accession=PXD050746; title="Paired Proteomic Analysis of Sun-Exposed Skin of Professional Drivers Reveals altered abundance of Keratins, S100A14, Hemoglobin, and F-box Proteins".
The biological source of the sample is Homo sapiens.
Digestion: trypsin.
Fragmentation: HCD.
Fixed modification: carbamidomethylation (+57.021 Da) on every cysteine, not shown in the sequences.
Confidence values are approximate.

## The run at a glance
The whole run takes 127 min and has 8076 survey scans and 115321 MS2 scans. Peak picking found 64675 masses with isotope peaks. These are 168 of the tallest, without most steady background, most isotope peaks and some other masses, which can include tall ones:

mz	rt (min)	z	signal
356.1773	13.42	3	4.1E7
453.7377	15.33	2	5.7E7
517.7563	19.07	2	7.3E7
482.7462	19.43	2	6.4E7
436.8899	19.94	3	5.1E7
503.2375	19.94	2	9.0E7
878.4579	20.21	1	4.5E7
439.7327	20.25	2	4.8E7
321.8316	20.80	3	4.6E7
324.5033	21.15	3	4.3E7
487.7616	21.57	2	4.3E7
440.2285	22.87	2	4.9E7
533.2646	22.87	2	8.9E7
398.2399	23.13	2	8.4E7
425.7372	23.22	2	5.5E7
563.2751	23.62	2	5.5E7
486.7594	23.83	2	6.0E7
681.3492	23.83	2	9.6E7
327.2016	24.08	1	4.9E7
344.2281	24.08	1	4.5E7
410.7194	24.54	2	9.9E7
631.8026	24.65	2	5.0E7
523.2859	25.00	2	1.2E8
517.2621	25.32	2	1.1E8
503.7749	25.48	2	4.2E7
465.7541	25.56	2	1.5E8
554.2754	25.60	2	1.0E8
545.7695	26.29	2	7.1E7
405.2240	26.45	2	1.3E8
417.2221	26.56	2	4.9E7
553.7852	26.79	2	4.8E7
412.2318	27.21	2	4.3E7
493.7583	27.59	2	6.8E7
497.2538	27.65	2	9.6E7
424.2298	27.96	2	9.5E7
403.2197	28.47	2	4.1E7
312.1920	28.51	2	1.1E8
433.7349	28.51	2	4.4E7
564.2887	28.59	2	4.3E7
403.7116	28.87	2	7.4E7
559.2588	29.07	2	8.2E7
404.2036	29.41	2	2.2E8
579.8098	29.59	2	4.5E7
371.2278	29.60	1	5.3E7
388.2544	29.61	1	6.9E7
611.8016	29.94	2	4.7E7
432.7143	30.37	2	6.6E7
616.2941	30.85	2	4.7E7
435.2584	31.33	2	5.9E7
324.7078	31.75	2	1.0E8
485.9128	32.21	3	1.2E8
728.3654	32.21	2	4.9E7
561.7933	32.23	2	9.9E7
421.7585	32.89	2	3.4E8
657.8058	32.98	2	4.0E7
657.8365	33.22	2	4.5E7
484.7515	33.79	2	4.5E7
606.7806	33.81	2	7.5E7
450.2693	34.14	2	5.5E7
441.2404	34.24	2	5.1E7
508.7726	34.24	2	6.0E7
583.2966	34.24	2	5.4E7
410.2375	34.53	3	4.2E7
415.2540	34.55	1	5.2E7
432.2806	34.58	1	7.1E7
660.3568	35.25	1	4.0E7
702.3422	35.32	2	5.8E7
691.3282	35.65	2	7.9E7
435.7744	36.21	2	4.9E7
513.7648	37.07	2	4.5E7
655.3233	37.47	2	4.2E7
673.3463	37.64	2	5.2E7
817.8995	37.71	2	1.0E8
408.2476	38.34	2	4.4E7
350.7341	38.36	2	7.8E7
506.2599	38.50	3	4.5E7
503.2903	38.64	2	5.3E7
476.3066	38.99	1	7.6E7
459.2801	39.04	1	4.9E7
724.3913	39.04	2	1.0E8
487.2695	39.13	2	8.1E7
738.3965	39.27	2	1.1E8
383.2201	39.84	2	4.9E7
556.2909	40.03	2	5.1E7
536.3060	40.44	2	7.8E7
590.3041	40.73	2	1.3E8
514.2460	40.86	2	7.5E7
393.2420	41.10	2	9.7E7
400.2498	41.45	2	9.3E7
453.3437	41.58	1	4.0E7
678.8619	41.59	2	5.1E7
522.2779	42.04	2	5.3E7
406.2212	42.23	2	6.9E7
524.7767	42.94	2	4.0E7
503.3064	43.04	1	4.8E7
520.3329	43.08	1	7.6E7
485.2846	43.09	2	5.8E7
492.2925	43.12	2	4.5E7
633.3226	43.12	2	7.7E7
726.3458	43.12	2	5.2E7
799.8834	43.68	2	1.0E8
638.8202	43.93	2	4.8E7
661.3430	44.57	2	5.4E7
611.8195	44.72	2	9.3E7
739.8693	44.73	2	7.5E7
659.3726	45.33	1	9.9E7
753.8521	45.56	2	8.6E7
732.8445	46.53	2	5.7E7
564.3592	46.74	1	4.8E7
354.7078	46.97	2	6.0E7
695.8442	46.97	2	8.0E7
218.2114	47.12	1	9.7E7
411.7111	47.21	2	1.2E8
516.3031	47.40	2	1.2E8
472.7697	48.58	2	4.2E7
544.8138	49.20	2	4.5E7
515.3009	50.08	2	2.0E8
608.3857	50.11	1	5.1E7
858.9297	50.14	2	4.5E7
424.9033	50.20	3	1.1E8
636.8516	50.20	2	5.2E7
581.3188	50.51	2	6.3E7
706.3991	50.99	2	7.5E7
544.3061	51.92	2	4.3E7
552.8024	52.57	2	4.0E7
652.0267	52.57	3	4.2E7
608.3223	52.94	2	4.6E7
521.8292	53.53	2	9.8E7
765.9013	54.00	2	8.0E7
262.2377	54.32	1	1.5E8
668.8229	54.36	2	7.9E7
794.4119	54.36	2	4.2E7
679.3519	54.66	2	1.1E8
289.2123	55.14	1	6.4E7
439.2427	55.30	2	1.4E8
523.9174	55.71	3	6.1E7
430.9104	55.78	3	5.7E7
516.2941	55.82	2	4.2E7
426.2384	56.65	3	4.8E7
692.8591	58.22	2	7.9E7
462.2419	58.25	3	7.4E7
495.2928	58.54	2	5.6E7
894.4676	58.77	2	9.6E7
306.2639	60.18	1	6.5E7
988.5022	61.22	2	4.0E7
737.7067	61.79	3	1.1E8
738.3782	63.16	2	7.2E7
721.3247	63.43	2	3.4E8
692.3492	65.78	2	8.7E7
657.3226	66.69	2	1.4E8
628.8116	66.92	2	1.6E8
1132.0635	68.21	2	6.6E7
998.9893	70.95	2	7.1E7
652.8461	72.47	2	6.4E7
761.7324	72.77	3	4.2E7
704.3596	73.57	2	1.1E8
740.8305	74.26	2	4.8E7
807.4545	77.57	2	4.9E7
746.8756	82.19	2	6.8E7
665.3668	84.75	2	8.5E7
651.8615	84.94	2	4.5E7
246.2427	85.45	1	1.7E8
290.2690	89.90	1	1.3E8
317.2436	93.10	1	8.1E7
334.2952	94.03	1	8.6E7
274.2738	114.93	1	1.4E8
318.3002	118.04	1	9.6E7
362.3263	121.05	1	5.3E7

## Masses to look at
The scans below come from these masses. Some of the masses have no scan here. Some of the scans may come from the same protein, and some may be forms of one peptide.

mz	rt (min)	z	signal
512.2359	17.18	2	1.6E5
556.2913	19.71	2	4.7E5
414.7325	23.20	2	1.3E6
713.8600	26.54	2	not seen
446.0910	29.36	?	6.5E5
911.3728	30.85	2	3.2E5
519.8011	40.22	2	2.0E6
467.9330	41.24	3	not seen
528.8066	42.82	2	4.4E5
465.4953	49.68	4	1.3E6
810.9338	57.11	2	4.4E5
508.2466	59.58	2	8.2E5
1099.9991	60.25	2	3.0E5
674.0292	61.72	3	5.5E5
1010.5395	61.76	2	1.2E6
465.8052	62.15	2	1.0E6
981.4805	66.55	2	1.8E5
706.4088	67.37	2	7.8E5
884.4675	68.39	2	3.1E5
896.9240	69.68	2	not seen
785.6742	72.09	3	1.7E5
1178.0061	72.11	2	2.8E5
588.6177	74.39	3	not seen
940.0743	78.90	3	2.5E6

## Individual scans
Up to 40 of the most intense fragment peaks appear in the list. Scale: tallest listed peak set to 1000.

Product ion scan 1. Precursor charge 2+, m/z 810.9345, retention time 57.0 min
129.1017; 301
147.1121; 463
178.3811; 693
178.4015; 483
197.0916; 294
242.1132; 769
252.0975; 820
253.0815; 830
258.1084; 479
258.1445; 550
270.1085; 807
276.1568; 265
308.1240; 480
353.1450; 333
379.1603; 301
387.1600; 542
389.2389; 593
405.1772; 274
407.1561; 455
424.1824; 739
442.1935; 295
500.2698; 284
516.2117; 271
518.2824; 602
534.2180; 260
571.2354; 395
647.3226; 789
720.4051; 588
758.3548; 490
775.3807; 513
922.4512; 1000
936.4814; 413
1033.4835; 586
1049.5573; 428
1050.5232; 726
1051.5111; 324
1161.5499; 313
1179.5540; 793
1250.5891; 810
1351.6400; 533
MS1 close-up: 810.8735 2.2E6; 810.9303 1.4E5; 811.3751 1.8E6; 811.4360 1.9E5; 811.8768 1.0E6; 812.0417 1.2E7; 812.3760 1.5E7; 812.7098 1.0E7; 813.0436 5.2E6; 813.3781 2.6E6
Peptide call: SVGATGVITDYPTALR
Posterior probability: 60%
Could also be: none in contention
Source protein: Lysophospholipase D GDPD3 (GDPD3, Q7L5L3), if the peptide is right
Explained peaks: 720.41 = y6 | 936.48 = y8 | 1049.56 = y9

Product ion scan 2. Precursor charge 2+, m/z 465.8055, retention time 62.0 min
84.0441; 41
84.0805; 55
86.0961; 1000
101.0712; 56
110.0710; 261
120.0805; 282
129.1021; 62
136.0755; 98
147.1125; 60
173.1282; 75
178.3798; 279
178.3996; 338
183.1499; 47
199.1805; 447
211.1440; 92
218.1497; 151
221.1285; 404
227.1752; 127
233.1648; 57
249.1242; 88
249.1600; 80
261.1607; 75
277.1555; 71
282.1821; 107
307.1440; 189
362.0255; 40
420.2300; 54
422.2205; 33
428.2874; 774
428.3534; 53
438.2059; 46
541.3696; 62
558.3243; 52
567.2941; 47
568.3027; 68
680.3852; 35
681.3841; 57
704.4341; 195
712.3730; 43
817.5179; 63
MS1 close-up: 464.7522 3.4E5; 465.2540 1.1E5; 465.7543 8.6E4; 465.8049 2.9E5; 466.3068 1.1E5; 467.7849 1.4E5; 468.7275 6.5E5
Peptide call: LLYIPLAK
Posterior probability: 99%
Could also be: none in contention
Source protein: Short-chain dehydrogenase/reductase family 9C member 7 (SDR9C7, Q8NEX9)
Explained peaks: 147.11 = y1 | 218.15 = y2 | 428.29 = y4 | 541.37 = y5 | 704.43 = y6 | 817.52 = y7 | 227.18 = b2 | 129.10 = y1-H2O | 199.18 = a2 | 183.15 = IP-CO internal | 211.14 = IP internal | 249.16 = LY-CO internal | 277.16 = LY internal | 282.18 = PLA internal | 84.08 = imm K-NH3 | 86.10 = imm L/I | 136.08 = imm Y

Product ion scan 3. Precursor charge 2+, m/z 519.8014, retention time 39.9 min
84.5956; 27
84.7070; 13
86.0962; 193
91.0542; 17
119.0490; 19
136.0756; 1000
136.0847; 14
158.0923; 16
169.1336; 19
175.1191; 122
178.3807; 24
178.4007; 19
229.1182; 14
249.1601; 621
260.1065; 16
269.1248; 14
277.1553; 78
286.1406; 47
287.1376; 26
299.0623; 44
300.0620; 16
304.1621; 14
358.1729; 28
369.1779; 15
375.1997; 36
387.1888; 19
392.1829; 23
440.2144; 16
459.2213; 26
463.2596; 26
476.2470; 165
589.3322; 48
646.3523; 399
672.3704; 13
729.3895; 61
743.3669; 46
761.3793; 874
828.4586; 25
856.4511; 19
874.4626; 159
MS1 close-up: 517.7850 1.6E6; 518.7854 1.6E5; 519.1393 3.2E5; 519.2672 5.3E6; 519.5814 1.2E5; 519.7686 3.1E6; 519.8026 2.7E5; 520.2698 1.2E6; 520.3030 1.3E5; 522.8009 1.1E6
Peptide call: IPVGPETLGR
Posterior probability: 90%
Could also be: none in contention
Source protein: ATP synthase F(1) complex subunit beta, mitochondrial (ATP5F1B, P06576)
Explained peaks: 175.12 = y1 | 672.37 = y6 | 729.39 = y7 | 828.46 = y8 | 463.26 = y9^2+ | 158.09 = y1-NH3 | 86.10 = imm L/I
Likely co-fragmented peptide: YLDGLTAER (2+, m/z 519.27): 277.16 = b2 | 304.16 = y2 | 375.20 = y3 | 392.18 = b3 | 476.25 = y4 | 589.33 = y5 | 646.35 = y6 | 761.38 = y7 | 874.46 = y8

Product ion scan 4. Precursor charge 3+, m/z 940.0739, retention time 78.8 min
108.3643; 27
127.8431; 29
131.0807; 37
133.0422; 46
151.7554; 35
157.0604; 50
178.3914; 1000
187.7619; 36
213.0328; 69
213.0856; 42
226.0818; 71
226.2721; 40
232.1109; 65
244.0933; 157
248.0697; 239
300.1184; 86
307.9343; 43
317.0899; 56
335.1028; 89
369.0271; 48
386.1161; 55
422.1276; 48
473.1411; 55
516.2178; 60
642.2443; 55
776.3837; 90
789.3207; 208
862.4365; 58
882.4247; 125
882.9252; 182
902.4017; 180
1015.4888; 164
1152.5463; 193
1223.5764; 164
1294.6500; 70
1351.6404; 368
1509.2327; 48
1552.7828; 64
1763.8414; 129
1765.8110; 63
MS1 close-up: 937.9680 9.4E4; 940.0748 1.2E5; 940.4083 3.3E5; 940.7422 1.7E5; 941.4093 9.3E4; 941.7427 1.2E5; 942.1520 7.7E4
Peptide call: SCSSSCVATDPDSIGAAHLIFCCFR
Posterior probability: 99%
Could also be: none in contention
Source protein: Secreted Ly-6/uPAR-related protein 1 (SLURP1, P55000)
Explained peaks: 642.24 = y4 | 789.32 = y5 | 902.40 = y6 | 1015.49 = y7 | 1152.55 = y8 | 1223.58 = y9 | 1351.64 = y11 | 776.38 = y13^2+ | 1763.84 = y15 | 882.42 = y15^2+ | 248.07 = b2 | 335.10 = b3 | 317.09 = b3-H2O | 213.09 = DP internal | 300.12 = PDS internal | 133.04 = imm C(cam) | 882.93 = y15^2+ isotope

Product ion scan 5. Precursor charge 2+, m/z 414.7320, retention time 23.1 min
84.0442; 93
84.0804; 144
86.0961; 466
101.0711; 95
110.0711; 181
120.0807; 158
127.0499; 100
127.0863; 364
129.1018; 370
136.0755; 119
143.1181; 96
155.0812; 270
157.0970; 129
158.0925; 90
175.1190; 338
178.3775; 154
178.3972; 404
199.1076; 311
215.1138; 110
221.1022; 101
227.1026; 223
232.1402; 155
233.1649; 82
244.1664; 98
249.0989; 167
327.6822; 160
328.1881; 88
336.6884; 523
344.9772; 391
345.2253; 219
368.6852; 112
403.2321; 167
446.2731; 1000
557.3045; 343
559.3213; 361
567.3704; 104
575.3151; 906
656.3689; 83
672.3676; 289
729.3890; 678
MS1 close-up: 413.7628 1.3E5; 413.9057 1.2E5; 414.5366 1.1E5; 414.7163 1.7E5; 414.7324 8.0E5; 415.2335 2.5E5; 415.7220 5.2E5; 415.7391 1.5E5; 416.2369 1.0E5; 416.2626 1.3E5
Relative to scan 3, this peptide measures about 210.14 Da lighter. Recurring here: scan 3's y1, y6 and y7.
Peptide call: VGPETLGR
Posterior probability: 99%
Could also be: none in contention
Source protein: ATP synthase F(1) complex subunit beta, mitochondrial (ATP5F1B, P06576)
Explained peaks: 175.12 = y1 | 232.14 = y2 | 345.23 = y3 | 446.27 = y4 | 575.32 = y5 | 672.37 = y6 | 336.69 = y6^2+ | 729.39 = y7 | 157.10 = b2 | 158.09 = y1-NH3 | 215.11 = y2-NH3 | 557.30 = y5-H2O | 327.68 = y6-H2O^2+ | 129.10 = a2 | 127.09 = GP-CO internal | 155.08 = GP internal | 199.11 = PE-CO internal | 227.10 = PE internal | 84.04 = imm E-H2O | 86.10 = imm L/I

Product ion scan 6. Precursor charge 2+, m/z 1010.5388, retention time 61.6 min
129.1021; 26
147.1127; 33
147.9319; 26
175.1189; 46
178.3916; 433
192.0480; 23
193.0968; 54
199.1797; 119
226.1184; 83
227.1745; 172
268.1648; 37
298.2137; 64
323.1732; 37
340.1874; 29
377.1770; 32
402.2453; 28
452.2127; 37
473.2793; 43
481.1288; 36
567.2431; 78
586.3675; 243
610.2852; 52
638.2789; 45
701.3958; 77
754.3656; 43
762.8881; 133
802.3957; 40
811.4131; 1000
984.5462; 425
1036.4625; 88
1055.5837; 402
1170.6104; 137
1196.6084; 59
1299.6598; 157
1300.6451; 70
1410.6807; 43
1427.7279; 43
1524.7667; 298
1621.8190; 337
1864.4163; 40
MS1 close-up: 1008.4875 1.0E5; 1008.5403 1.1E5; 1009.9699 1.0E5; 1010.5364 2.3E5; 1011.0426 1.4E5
Peptide call: ILATPPQEDAPSVDIANIR
Posterior probability: 99%
Could also be: none in contention
Source protein: Transketolase (TKT, P29401)
Explained peaks: 175.12 = y1 | 402.25 = y3 | 473.28 = y4 | 586.37 = y5 | 701.40 = y6 | 984.55 = y9 | 1055.58 = y10 | 1170.61 = y11 | 1299.66 = y12 | 1427.73 = y13 | 1524.77 = y14 | 762.89 = y14^2+ | 1621.82 = y15 | 811.41 = y15^2+ | 227.17 = b2 | 298.21 = b3 | 1410.68 = y13-NH3 | 754.37 = y14-NH3^2+ | 199.18 = a2 | 226.12 = PQ internal | 323.17 = PPQ internal | 452.21 = PPQE internal | 567.24 = PPQED internal | 638.28 = PPQEDA internal

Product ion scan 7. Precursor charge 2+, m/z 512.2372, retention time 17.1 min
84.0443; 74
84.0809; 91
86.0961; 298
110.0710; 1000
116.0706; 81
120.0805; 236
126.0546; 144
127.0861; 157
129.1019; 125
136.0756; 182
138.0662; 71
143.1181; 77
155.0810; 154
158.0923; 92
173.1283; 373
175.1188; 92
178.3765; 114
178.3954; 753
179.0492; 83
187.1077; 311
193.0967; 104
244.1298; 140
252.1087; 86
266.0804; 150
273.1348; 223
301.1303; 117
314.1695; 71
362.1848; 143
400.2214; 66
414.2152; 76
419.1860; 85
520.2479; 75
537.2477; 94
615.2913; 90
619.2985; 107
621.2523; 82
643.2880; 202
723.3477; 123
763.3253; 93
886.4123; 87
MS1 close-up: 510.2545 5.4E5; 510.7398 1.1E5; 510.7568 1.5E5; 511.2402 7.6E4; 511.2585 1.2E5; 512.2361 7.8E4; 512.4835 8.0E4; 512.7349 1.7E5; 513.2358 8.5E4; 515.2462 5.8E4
Peptide call: HYLDNHGPA
Posterior probability: 99%
Could also be: none in contention
Source protein: Lysophospholipase D GDPD3 (GDPD3, Q7L5L3)
Explained peaks: 187.11 = y2 | 244.13 = y3 | 723.35 = y7 | 886.41 = y8 | 301.13 = b2 | 414.22 = b3 | 643.29 = b5 | 419.19 = b7^2+ | 763.33 = b6-NH3 | 273.13 = a2 | 615.29 = a5 | 127.09 = GP-CO internal | 155.08 = GP internal | 252.11 = NH internal | 86.10 = imm L/I | 110.07 = imm H | 136.08 = imm Y

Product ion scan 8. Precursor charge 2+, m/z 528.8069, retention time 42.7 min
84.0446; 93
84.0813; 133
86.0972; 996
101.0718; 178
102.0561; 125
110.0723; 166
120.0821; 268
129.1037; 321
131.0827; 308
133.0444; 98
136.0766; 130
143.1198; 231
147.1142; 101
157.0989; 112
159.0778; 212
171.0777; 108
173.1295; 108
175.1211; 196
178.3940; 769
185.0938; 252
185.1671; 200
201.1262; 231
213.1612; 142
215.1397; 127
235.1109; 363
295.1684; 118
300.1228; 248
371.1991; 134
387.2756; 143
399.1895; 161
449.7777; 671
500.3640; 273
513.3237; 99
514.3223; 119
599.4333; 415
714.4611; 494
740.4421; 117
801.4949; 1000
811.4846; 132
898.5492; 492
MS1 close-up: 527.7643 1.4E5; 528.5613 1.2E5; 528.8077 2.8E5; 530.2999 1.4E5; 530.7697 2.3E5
Peptide call: SAPSDVILVR
Posterior probability: 99%
Could also be: none in contention
Source protein: Calcium homeostasis modulator protein 4 (CALHM4, Q5JW98)
Explained peaks: 175.12 = y1 | 387.28 = y3 | 500.36 = y4 | 599.43 = y5 | 714.46 = y6 | 801.49 = y7 | 898.55 = y8 | 449.78 = y8^2+ | 159.08 = b2 | 131.08 = a2 | 157.10 = PS-CO internal | 185.09 = PS internal | 185.17 = VI-CO internal | 213.16 = VI internal | 300.12 = PSD internal | 86.10 = imm L/I

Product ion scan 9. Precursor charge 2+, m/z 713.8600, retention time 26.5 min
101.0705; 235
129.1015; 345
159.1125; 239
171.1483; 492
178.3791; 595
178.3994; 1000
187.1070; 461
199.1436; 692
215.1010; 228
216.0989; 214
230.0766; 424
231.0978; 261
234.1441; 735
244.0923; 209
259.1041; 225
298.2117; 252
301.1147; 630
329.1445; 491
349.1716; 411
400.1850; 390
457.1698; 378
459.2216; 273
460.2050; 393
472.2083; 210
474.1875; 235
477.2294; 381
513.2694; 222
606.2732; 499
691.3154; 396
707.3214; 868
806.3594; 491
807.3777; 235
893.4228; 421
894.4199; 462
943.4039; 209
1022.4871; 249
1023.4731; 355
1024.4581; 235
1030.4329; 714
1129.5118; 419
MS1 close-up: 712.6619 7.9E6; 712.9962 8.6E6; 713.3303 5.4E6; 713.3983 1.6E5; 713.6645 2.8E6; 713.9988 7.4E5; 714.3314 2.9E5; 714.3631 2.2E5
Peptide call: VVVVSHDENLCR
Posterior probability: 99%
Could also be: none in contention
Source protein: Lysophospholipase D GDPD3 (GDPD3, Q7L5L3)
Explained peaks: 691.32 = y5 | 943.40 = y7 | 472.21 = y7^2+ | 1030.43 = y8 | 1129.51 = y9 | 199.14 = b2 | 298.21 = b3 | 606.27 = y10-NH3^2+ | 171.15 = a2
Likely co-fragmented peptide: VDNALQSGNSQESVTEQDSK (3+, m/z 712.66): 215.10 = b2 | 234.14 = y2 | 329.14 = b3 | 349.17 = y3 | 400.19 = b4 | 477.23 = y4 | 513.27 = b5 | 707.32 = y6 | 893.42 = y8

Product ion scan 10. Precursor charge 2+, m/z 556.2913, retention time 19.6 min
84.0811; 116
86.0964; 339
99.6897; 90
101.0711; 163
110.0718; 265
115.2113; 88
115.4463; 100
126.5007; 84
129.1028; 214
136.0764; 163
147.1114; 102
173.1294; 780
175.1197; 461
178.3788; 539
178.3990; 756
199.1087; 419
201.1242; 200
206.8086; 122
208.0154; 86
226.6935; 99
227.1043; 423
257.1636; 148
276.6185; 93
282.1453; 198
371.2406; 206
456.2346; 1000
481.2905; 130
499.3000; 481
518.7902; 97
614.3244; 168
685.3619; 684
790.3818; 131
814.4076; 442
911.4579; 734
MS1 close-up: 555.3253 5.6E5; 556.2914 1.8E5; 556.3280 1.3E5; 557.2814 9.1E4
Peptide call: TVPEADQPVR
Posterior probability: 99%
Could also be: none in contention
Source protein: Interleukin-36 receptor antagonist protein (IL36RN, Q9UBH0)
Explained peaks: 175.12 = y1 | 371.24 = y3 | 499.30 = y4 | 614.32 = y5 | 685.36 = y6 | 814.41 = y7 | 911.46 = y8 | 456.23 = y8^2+ | 201.12 = b2 | 257.16 = y2-NH3 | 481.29 = y4-H2O | 173.13 = a2 | 199.11 = PE-CO internal | 227.10 = PE internal | 101.07 = imm Q

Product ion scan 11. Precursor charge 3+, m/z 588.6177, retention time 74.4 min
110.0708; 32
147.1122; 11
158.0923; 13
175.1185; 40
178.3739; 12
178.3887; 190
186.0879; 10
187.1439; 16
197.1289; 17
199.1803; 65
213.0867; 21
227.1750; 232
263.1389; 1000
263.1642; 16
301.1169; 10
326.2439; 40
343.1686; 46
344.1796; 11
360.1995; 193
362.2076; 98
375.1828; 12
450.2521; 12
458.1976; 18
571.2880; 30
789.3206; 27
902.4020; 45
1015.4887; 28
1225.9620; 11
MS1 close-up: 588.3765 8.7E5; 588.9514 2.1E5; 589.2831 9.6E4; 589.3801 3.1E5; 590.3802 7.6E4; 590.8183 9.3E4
Relative to scan 4, the neutral mass is about 1054.37 Da lighter. The peaks in common include that scan's y5, y6 and y7.
Peptide call: PDSIGAAHLIFCCFR
Posterior probability: 90%
Could also be: none in contention
Source protein: Secreted Ly-6/uPAR-related protein 1 (SLURP1, P55000)
Explained peaks: 175.12 = y1 | 789.32 = y5 | 902.40 = y6 | 1015.49 = y7 | 213.09 = b2 | 375.18 = b8^2+ | 158.09 = y1-NH3 | 110.07 = imm H

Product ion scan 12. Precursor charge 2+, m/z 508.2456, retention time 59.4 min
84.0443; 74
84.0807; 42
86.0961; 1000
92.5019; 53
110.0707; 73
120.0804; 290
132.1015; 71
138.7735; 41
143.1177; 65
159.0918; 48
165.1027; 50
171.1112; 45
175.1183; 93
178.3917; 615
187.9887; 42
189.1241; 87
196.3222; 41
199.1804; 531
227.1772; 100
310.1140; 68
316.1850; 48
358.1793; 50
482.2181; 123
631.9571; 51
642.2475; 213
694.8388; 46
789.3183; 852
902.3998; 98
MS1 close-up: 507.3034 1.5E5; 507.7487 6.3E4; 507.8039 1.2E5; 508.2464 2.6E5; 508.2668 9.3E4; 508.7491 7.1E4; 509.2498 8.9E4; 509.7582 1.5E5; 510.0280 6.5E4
Compared with scan 11, the neutral mass is about 748.35 Da lighter. The peaks in common include that scan's y1, y5 and y6.
Peptide call: LIFCCFR
Posterior probability: 99%
Could also be: none in contention
Source protein: Secreted Ly-6/uPAR-related protein 1 (SLURP1, P55000)
Explained peaks: 175.12 = y1 | 482.22 = y3 | 642.25 = y4 | 789.32 = y5 | 902.40 = y6 | 227.18 = b2 | 199.18 = a2 | 86.10 = imm L/I | 120.08 = imm F

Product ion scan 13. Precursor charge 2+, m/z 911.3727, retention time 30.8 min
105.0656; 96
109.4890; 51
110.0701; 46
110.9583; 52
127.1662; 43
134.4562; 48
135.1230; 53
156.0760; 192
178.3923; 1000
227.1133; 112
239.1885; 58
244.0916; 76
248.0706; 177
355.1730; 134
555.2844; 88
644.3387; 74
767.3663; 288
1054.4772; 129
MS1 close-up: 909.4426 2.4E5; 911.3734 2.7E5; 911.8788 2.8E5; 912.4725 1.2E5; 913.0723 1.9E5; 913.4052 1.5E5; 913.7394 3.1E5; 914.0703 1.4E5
Against scan 4, the neutral mass is about 996.47 Da lighter. Recurring here: that scan's b2. Moved by the same mass: scan 4's y8 to 156.08 (y1 here), y9 to 227.11 (y2 here), y11 to 355.17 (y4 here), y15 to 767.37 (y8 here).
Peptide call: SCSSSCVATDPDSIGAAH
Posterior probability: 90%
Could also be: none in contention
Source protein: Secreted Ly-6/uPAR-related protein 1 (SLURP1, P55000)
Explained peaks: 156.08 = y1 | 227.11 = y2 | 355.17 = y4 | 555.28 = y6 | 767.37 = y8 | 1054.48 = y11 | 248.07 = b2 | 110.07 = imm H

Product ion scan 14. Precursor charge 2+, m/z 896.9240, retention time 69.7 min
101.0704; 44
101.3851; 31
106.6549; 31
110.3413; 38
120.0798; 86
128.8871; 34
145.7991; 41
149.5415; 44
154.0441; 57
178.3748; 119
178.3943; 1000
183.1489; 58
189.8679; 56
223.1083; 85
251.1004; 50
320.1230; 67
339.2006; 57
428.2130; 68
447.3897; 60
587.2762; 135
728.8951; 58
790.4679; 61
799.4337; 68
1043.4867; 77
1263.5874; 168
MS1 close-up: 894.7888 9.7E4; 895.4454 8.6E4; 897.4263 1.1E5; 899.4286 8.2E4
Peptide call: FGDPLGYEDVIPEADR
Posterior probability: 90%
Could also be: none in contention
Source protein: Integrin alpha-M (ITGAM, P11215)
Explained peaks: 799.43 = y7 | 1043.49 = y9 | 1263.59 = y11 | 320.12 = b3 | 587.28 = b6 | 120.08 = imm F

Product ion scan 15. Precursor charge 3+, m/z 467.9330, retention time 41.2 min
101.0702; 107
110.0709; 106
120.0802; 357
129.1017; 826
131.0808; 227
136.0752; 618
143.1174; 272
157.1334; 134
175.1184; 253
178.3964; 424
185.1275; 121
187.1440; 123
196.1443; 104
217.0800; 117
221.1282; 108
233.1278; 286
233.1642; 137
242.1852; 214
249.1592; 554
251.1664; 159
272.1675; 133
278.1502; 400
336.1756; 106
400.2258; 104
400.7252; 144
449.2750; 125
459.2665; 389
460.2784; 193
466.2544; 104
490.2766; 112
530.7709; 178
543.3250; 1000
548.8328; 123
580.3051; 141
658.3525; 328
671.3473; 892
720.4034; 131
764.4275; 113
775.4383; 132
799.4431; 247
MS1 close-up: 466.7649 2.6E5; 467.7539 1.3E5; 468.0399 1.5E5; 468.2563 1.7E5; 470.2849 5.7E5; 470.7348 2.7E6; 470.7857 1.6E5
Peptide call: KLAPTCKSELPR via the M+2 peak
Posterior probability: 30%
Could also be: none in contention
Source protein: Protein Niban 2 (NIBAN2, Q96TA1), if the peptide is right
Explained peaks: 175.12 = y1 | 272.17 = y2 | 242.19 = b2 | 671.35 = b6 | 336.18 = b6^2+ | 799.44 = b7 | 400.23 = b7^2+ | 400.73 = b7^2+ isotope

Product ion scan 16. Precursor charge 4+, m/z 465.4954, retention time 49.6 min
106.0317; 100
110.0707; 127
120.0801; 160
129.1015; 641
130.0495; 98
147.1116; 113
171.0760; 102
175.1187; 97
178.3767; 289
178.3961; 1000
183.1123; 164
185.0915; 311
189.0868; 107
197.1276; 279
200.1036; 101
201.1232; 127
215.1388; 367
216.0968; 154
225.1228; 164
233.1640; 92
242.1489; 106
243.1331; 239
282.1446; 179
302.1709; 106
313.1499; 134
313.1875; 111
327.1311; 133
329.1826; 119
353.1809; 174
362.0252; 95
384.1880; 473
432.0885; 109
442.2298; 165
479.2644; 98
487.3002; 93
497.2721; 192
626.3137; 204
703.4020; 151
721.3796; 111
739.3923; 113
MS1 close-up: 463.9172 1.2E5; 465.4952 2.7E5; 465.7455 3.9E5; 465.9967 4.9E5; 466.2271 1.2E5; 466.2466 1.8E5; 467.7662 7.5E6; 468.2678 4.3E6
Peptide call: unidentified

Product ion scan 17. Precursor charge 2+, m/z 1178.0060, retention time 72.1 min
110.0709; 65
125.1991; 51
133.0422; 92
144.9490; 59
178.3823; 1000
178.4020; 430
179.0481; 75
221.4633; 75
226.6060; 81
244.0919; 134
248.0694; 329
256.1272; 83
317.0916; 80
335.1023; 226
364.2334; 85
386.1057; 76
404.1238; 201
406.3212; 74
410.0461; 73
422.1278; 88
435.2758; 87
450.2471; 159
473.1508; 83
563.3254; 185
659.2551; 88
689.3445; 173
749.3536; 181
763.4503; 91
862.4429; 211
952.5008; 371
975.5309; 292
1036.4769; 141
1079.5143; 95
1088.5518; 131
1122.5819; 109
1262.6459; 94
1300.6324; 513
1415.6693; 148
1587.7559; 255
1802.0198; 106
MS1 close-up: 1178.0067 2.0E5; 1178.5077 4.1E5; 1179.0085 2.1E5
Compared with scan 4, the neutral mass is about 463.20 Da lighter. Shared peaks include that scan's b2 and b3. Shifted by that mass: that scan's y4 to 179.05 (y1 here), y8 to 689.34 (y5 here), y15 to 1300.63 (y12 here).
Peptide call: SCSSSCVATDPDSIGAAHLIFC
Posterior probability: 90%
Could also be: none in contention
Source protein: Secreted Ly-6/uPAR-related protein 1 (SLURP1, P55000)
Explained peaks: 179.05 = y1 | 689.34 = y5 | 1088.55 = y10 | 1300.63 = y12 | 1415.67 = y13 | 1587.76 = y15 | 248.07 = b2 | 335.10 = b3 | 422.13 = b4 | 317.09 = b3-H2O | 404.12 = b4-H2O | 364.23 = HLI internal | 110.07 = imm H | 133.04 = imm C(cam)

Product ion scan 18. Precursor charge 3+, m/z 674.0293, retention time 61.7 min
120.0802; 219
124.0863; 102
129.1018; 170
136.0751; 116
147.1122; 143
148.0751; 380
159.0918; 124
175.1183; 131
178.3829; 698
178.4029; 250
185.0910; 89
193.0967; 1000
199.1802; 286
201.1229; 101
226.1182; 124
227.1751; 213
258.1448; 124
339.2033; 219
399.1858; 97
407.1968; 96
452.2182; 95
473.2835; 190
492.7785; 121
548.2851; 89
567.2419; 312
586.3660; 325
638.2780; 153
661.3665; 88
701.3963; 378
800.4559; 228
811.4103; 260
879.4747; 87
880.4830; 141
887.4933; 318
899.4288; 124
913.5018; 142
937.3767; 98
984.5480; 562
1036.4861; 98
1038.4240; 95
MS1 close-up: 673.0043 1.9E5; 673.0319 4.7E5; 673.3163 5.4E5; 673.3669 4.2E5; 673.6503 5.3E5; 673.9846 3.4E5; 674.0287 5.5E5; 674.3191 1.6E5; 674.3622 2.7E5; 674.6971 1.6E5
Same neutral mass as scan 6, at another charge and at about the same time. The peaks in common include that scan's b2, y1, y4, y5, y6, y9 and y15^2+.
Peptide call: ILATPPQEDAPSVDIANIR
Posterior probability: 99%
Could also be: none in contention
Source protein: Transketolase (TKT, P29401)
Explained peaks: 175.12 = y1 | 473.28 = y4 | 586.37 = y5 | 701.40 = y6 | 800.46 = y7 | 887.49 = y8 | 984.55 = y9 | 492.78 = y9^2+ | 811.41 = y15^2+ | 227.18 = b2 | 199.18 = a2 | 399.19 = PSVD internal | 567.24 = PPQED internal | 638.28 = PPQEDA internal

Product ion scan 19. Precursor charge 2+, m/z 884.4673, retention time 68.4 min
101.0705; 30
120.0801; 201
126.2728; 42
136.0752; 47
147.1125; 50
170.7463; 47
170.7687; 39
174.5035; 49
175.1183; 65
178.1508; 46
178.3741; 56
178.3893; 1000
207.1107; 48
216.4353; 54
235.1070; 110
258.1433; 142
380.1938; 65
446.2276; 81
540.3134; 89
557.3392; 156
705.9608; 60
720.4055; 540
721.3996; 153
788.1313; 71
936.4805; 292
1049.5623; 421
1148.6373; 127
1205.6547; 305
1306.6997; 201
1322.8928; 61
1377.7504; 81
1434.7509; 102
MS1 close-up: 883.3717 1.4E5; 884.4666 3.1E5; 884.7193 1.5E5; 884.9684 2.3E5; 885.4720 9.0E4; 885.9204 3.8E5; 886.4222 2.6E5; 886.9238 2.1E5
Peptide call: FSVGATGVITDYPTALR
Posterior probability: 99%
Could also be: none in contention
Source protein: Lysophospholipase D GDPD3 (GDPD3, Q7L5L3)
Explained peaks: 175.12 = y1 | 557.34 = y5 | 720.41 = y6 | 936.48 = y8 | 1049.56 = y9 | 1148.64 = y10 | 1205.65 = y11 | 1306.70 = y12 | 1377.75 = y13 | 1434.75 = y14 | 235.11 = b2 | 540.31 = y5-NH3 | 207.11 = a2 | 258.14 = TGV internal | 120.08 = imm F | 136.08 = imm Y

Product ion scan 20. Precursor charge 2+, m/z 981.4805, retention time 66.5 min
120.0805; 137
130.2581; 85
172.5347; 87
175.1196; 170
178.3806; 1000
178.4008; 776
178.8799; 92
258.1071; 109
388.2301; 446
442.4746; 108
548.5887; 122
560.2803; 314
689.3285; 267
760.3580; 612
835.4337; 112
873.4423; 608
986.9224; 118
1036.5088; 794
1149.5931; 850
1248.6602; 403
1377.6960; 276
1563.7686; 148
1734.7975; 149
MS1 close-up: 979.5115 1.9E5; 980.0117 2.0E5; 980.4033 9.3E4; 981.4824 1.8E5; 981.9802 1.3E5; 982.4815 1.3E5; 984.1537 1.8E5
Peptide call: INGDGQEVLYLAEGDNVR
Posterior probability: 99%
Could also be: none in contention
Source protein: V-set and immunoglobulin domain-containing protein 8 (VSIG8, P0DPA2)
Explained peaks: 175.12 = y1 | 388.23 = y3 | 560.28 = y5 | 689.33 = y6 | 760.36 = y7 | 873.44 = y8 | 1036.51 = y9 | 1149.59 = y10 | 1248.66 = y11 | 1377.70 = y12 | 258.11 = QE internal

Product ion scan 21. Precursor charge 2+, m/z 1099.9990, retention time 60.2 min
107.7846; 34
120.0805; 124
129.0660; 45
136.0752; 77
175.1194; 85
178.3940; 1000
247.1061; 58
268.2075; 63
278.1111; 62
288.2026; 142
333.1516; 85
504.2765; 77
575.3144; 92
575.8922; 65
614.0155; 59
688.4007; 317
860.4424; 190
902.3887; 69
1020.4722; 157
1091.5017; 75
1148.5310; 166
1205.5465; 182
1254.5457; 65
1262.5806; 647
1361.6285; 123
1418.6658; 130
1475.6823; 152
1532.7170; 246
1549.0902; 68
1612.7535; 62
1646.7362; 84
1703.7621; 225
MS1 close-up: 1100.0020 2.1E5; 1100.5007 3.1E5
Peptide call: GAFGYGNGGGVGGGACGDLASEIR
Posterior probability: 99%
Could also be: none in contention
Source protein: V-set and immunoglobulin domain-containing protein 8 (VSIG8, P0DPA2)
Explained peaks: 175.12 = y1 | 288.20 = y2 | 504.28 = y4 | 575.31 = y5 | 688.40 = y6 | 860.44 = y8 | 1020.47 = y9 | 1091.50 = y10 | 1148.53 = y11 | 1205.55 = y12 | 1262.58 = y13 | 1361.63 = y14 | 1418.67 = y15 | 1475.68 = y16 | 1532.72 = y17 | 1646.74 = y18 | 1703.76 = y19 | 129.07 = b2 | 333.15 = b4 | 278.11 = GYG internal | 120.08 = imm F | 136.08 = imm Y

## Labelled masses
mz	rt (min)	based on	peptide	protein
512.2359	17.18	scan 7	HYLDNHGPA	GDPD3
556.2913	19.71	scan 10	TVPEADQPVR	IL36RN
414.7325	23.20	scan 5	VGPETLGR	ATP5F1B
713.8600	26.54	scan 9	VVVVSHDENLCR	GDPD3
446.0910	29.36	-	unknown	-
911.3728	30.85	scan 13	SCSSSCVATDPDSIGAAH	SLURP1
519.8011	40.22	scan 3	IPVGPETLGR	ATP5F1B
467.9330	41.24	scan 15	KLAPTCKSELPR via the M+2 peak (only a guess)	NIBAN2, if the peptide is right
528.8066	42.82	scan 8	SAPSDVILVR	CALHM4
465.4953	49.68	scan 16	unknown	-
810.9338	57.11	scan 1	SVGATGVITDYPTALR (uncertain)	GDPD3, if the peptide is right
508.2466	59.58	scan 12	LIFCCFR	SLURP1
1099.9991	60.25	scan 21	GAFGYGNGGGVGGGACGDLASEIR	VSIG8
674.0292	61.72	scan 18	ILATPPQEDAPSVDIANIR	TKT
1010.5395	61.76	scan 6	ILATPPQEDAPSVDIANIR	TKT
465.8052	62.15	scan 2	LLYIPLAK	SDR9C7
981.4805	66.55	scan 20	INGDGQEVLYLAEGDNVR	VSIG8
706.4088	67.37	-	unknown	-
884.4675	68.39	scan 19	FSVGATGVITDYPTALR	GDPD3
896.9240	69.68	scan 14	FGDPLGYEDVIPEADR	ITGAM
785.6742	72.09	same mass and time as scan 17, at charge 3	SCSSSCVATDPDSIGAAHLIFC	SLURP1
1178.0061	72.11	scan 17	SCSSSCVATDPDSIGAAHLIFC	SLURP1
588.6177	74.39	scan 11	PDSIGAAHLIFCCFR	SLURP1
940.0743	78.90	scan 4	SCSSSCVATDPDSIGAAHLIFCCFR	SLURP1

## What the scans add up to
- Scans 3 and 5: 2 peptides of ATP synthase F(1) complex subunit beta, mitochondrial (ATP5F1B, P06576). These scans cover residues 134-143 of its 529 residues.
- Scans 4, 11, 12, 13 and 17: 5 peptides of Secreted Ly-6/uPAR-related protein 1 (SLURP1, P55000). These scans cover residues 72-96 of its 103 residues.
- Scans 7, 9 and 19: 3 peptides of Lysophospholipase D GDPD3 (GDPD3, Q7L5L3). These scans cover residues 81-92 and 289-314 of its 318 residues. Scan 1 may belong here too.
- Scans 20 and 21: 2 peptides of V-set and immunoglobulin domain-containing protein 8 (VSIG8, P0DPA2). These scans cover residues 24-41 and 301-324 of its 414 residues.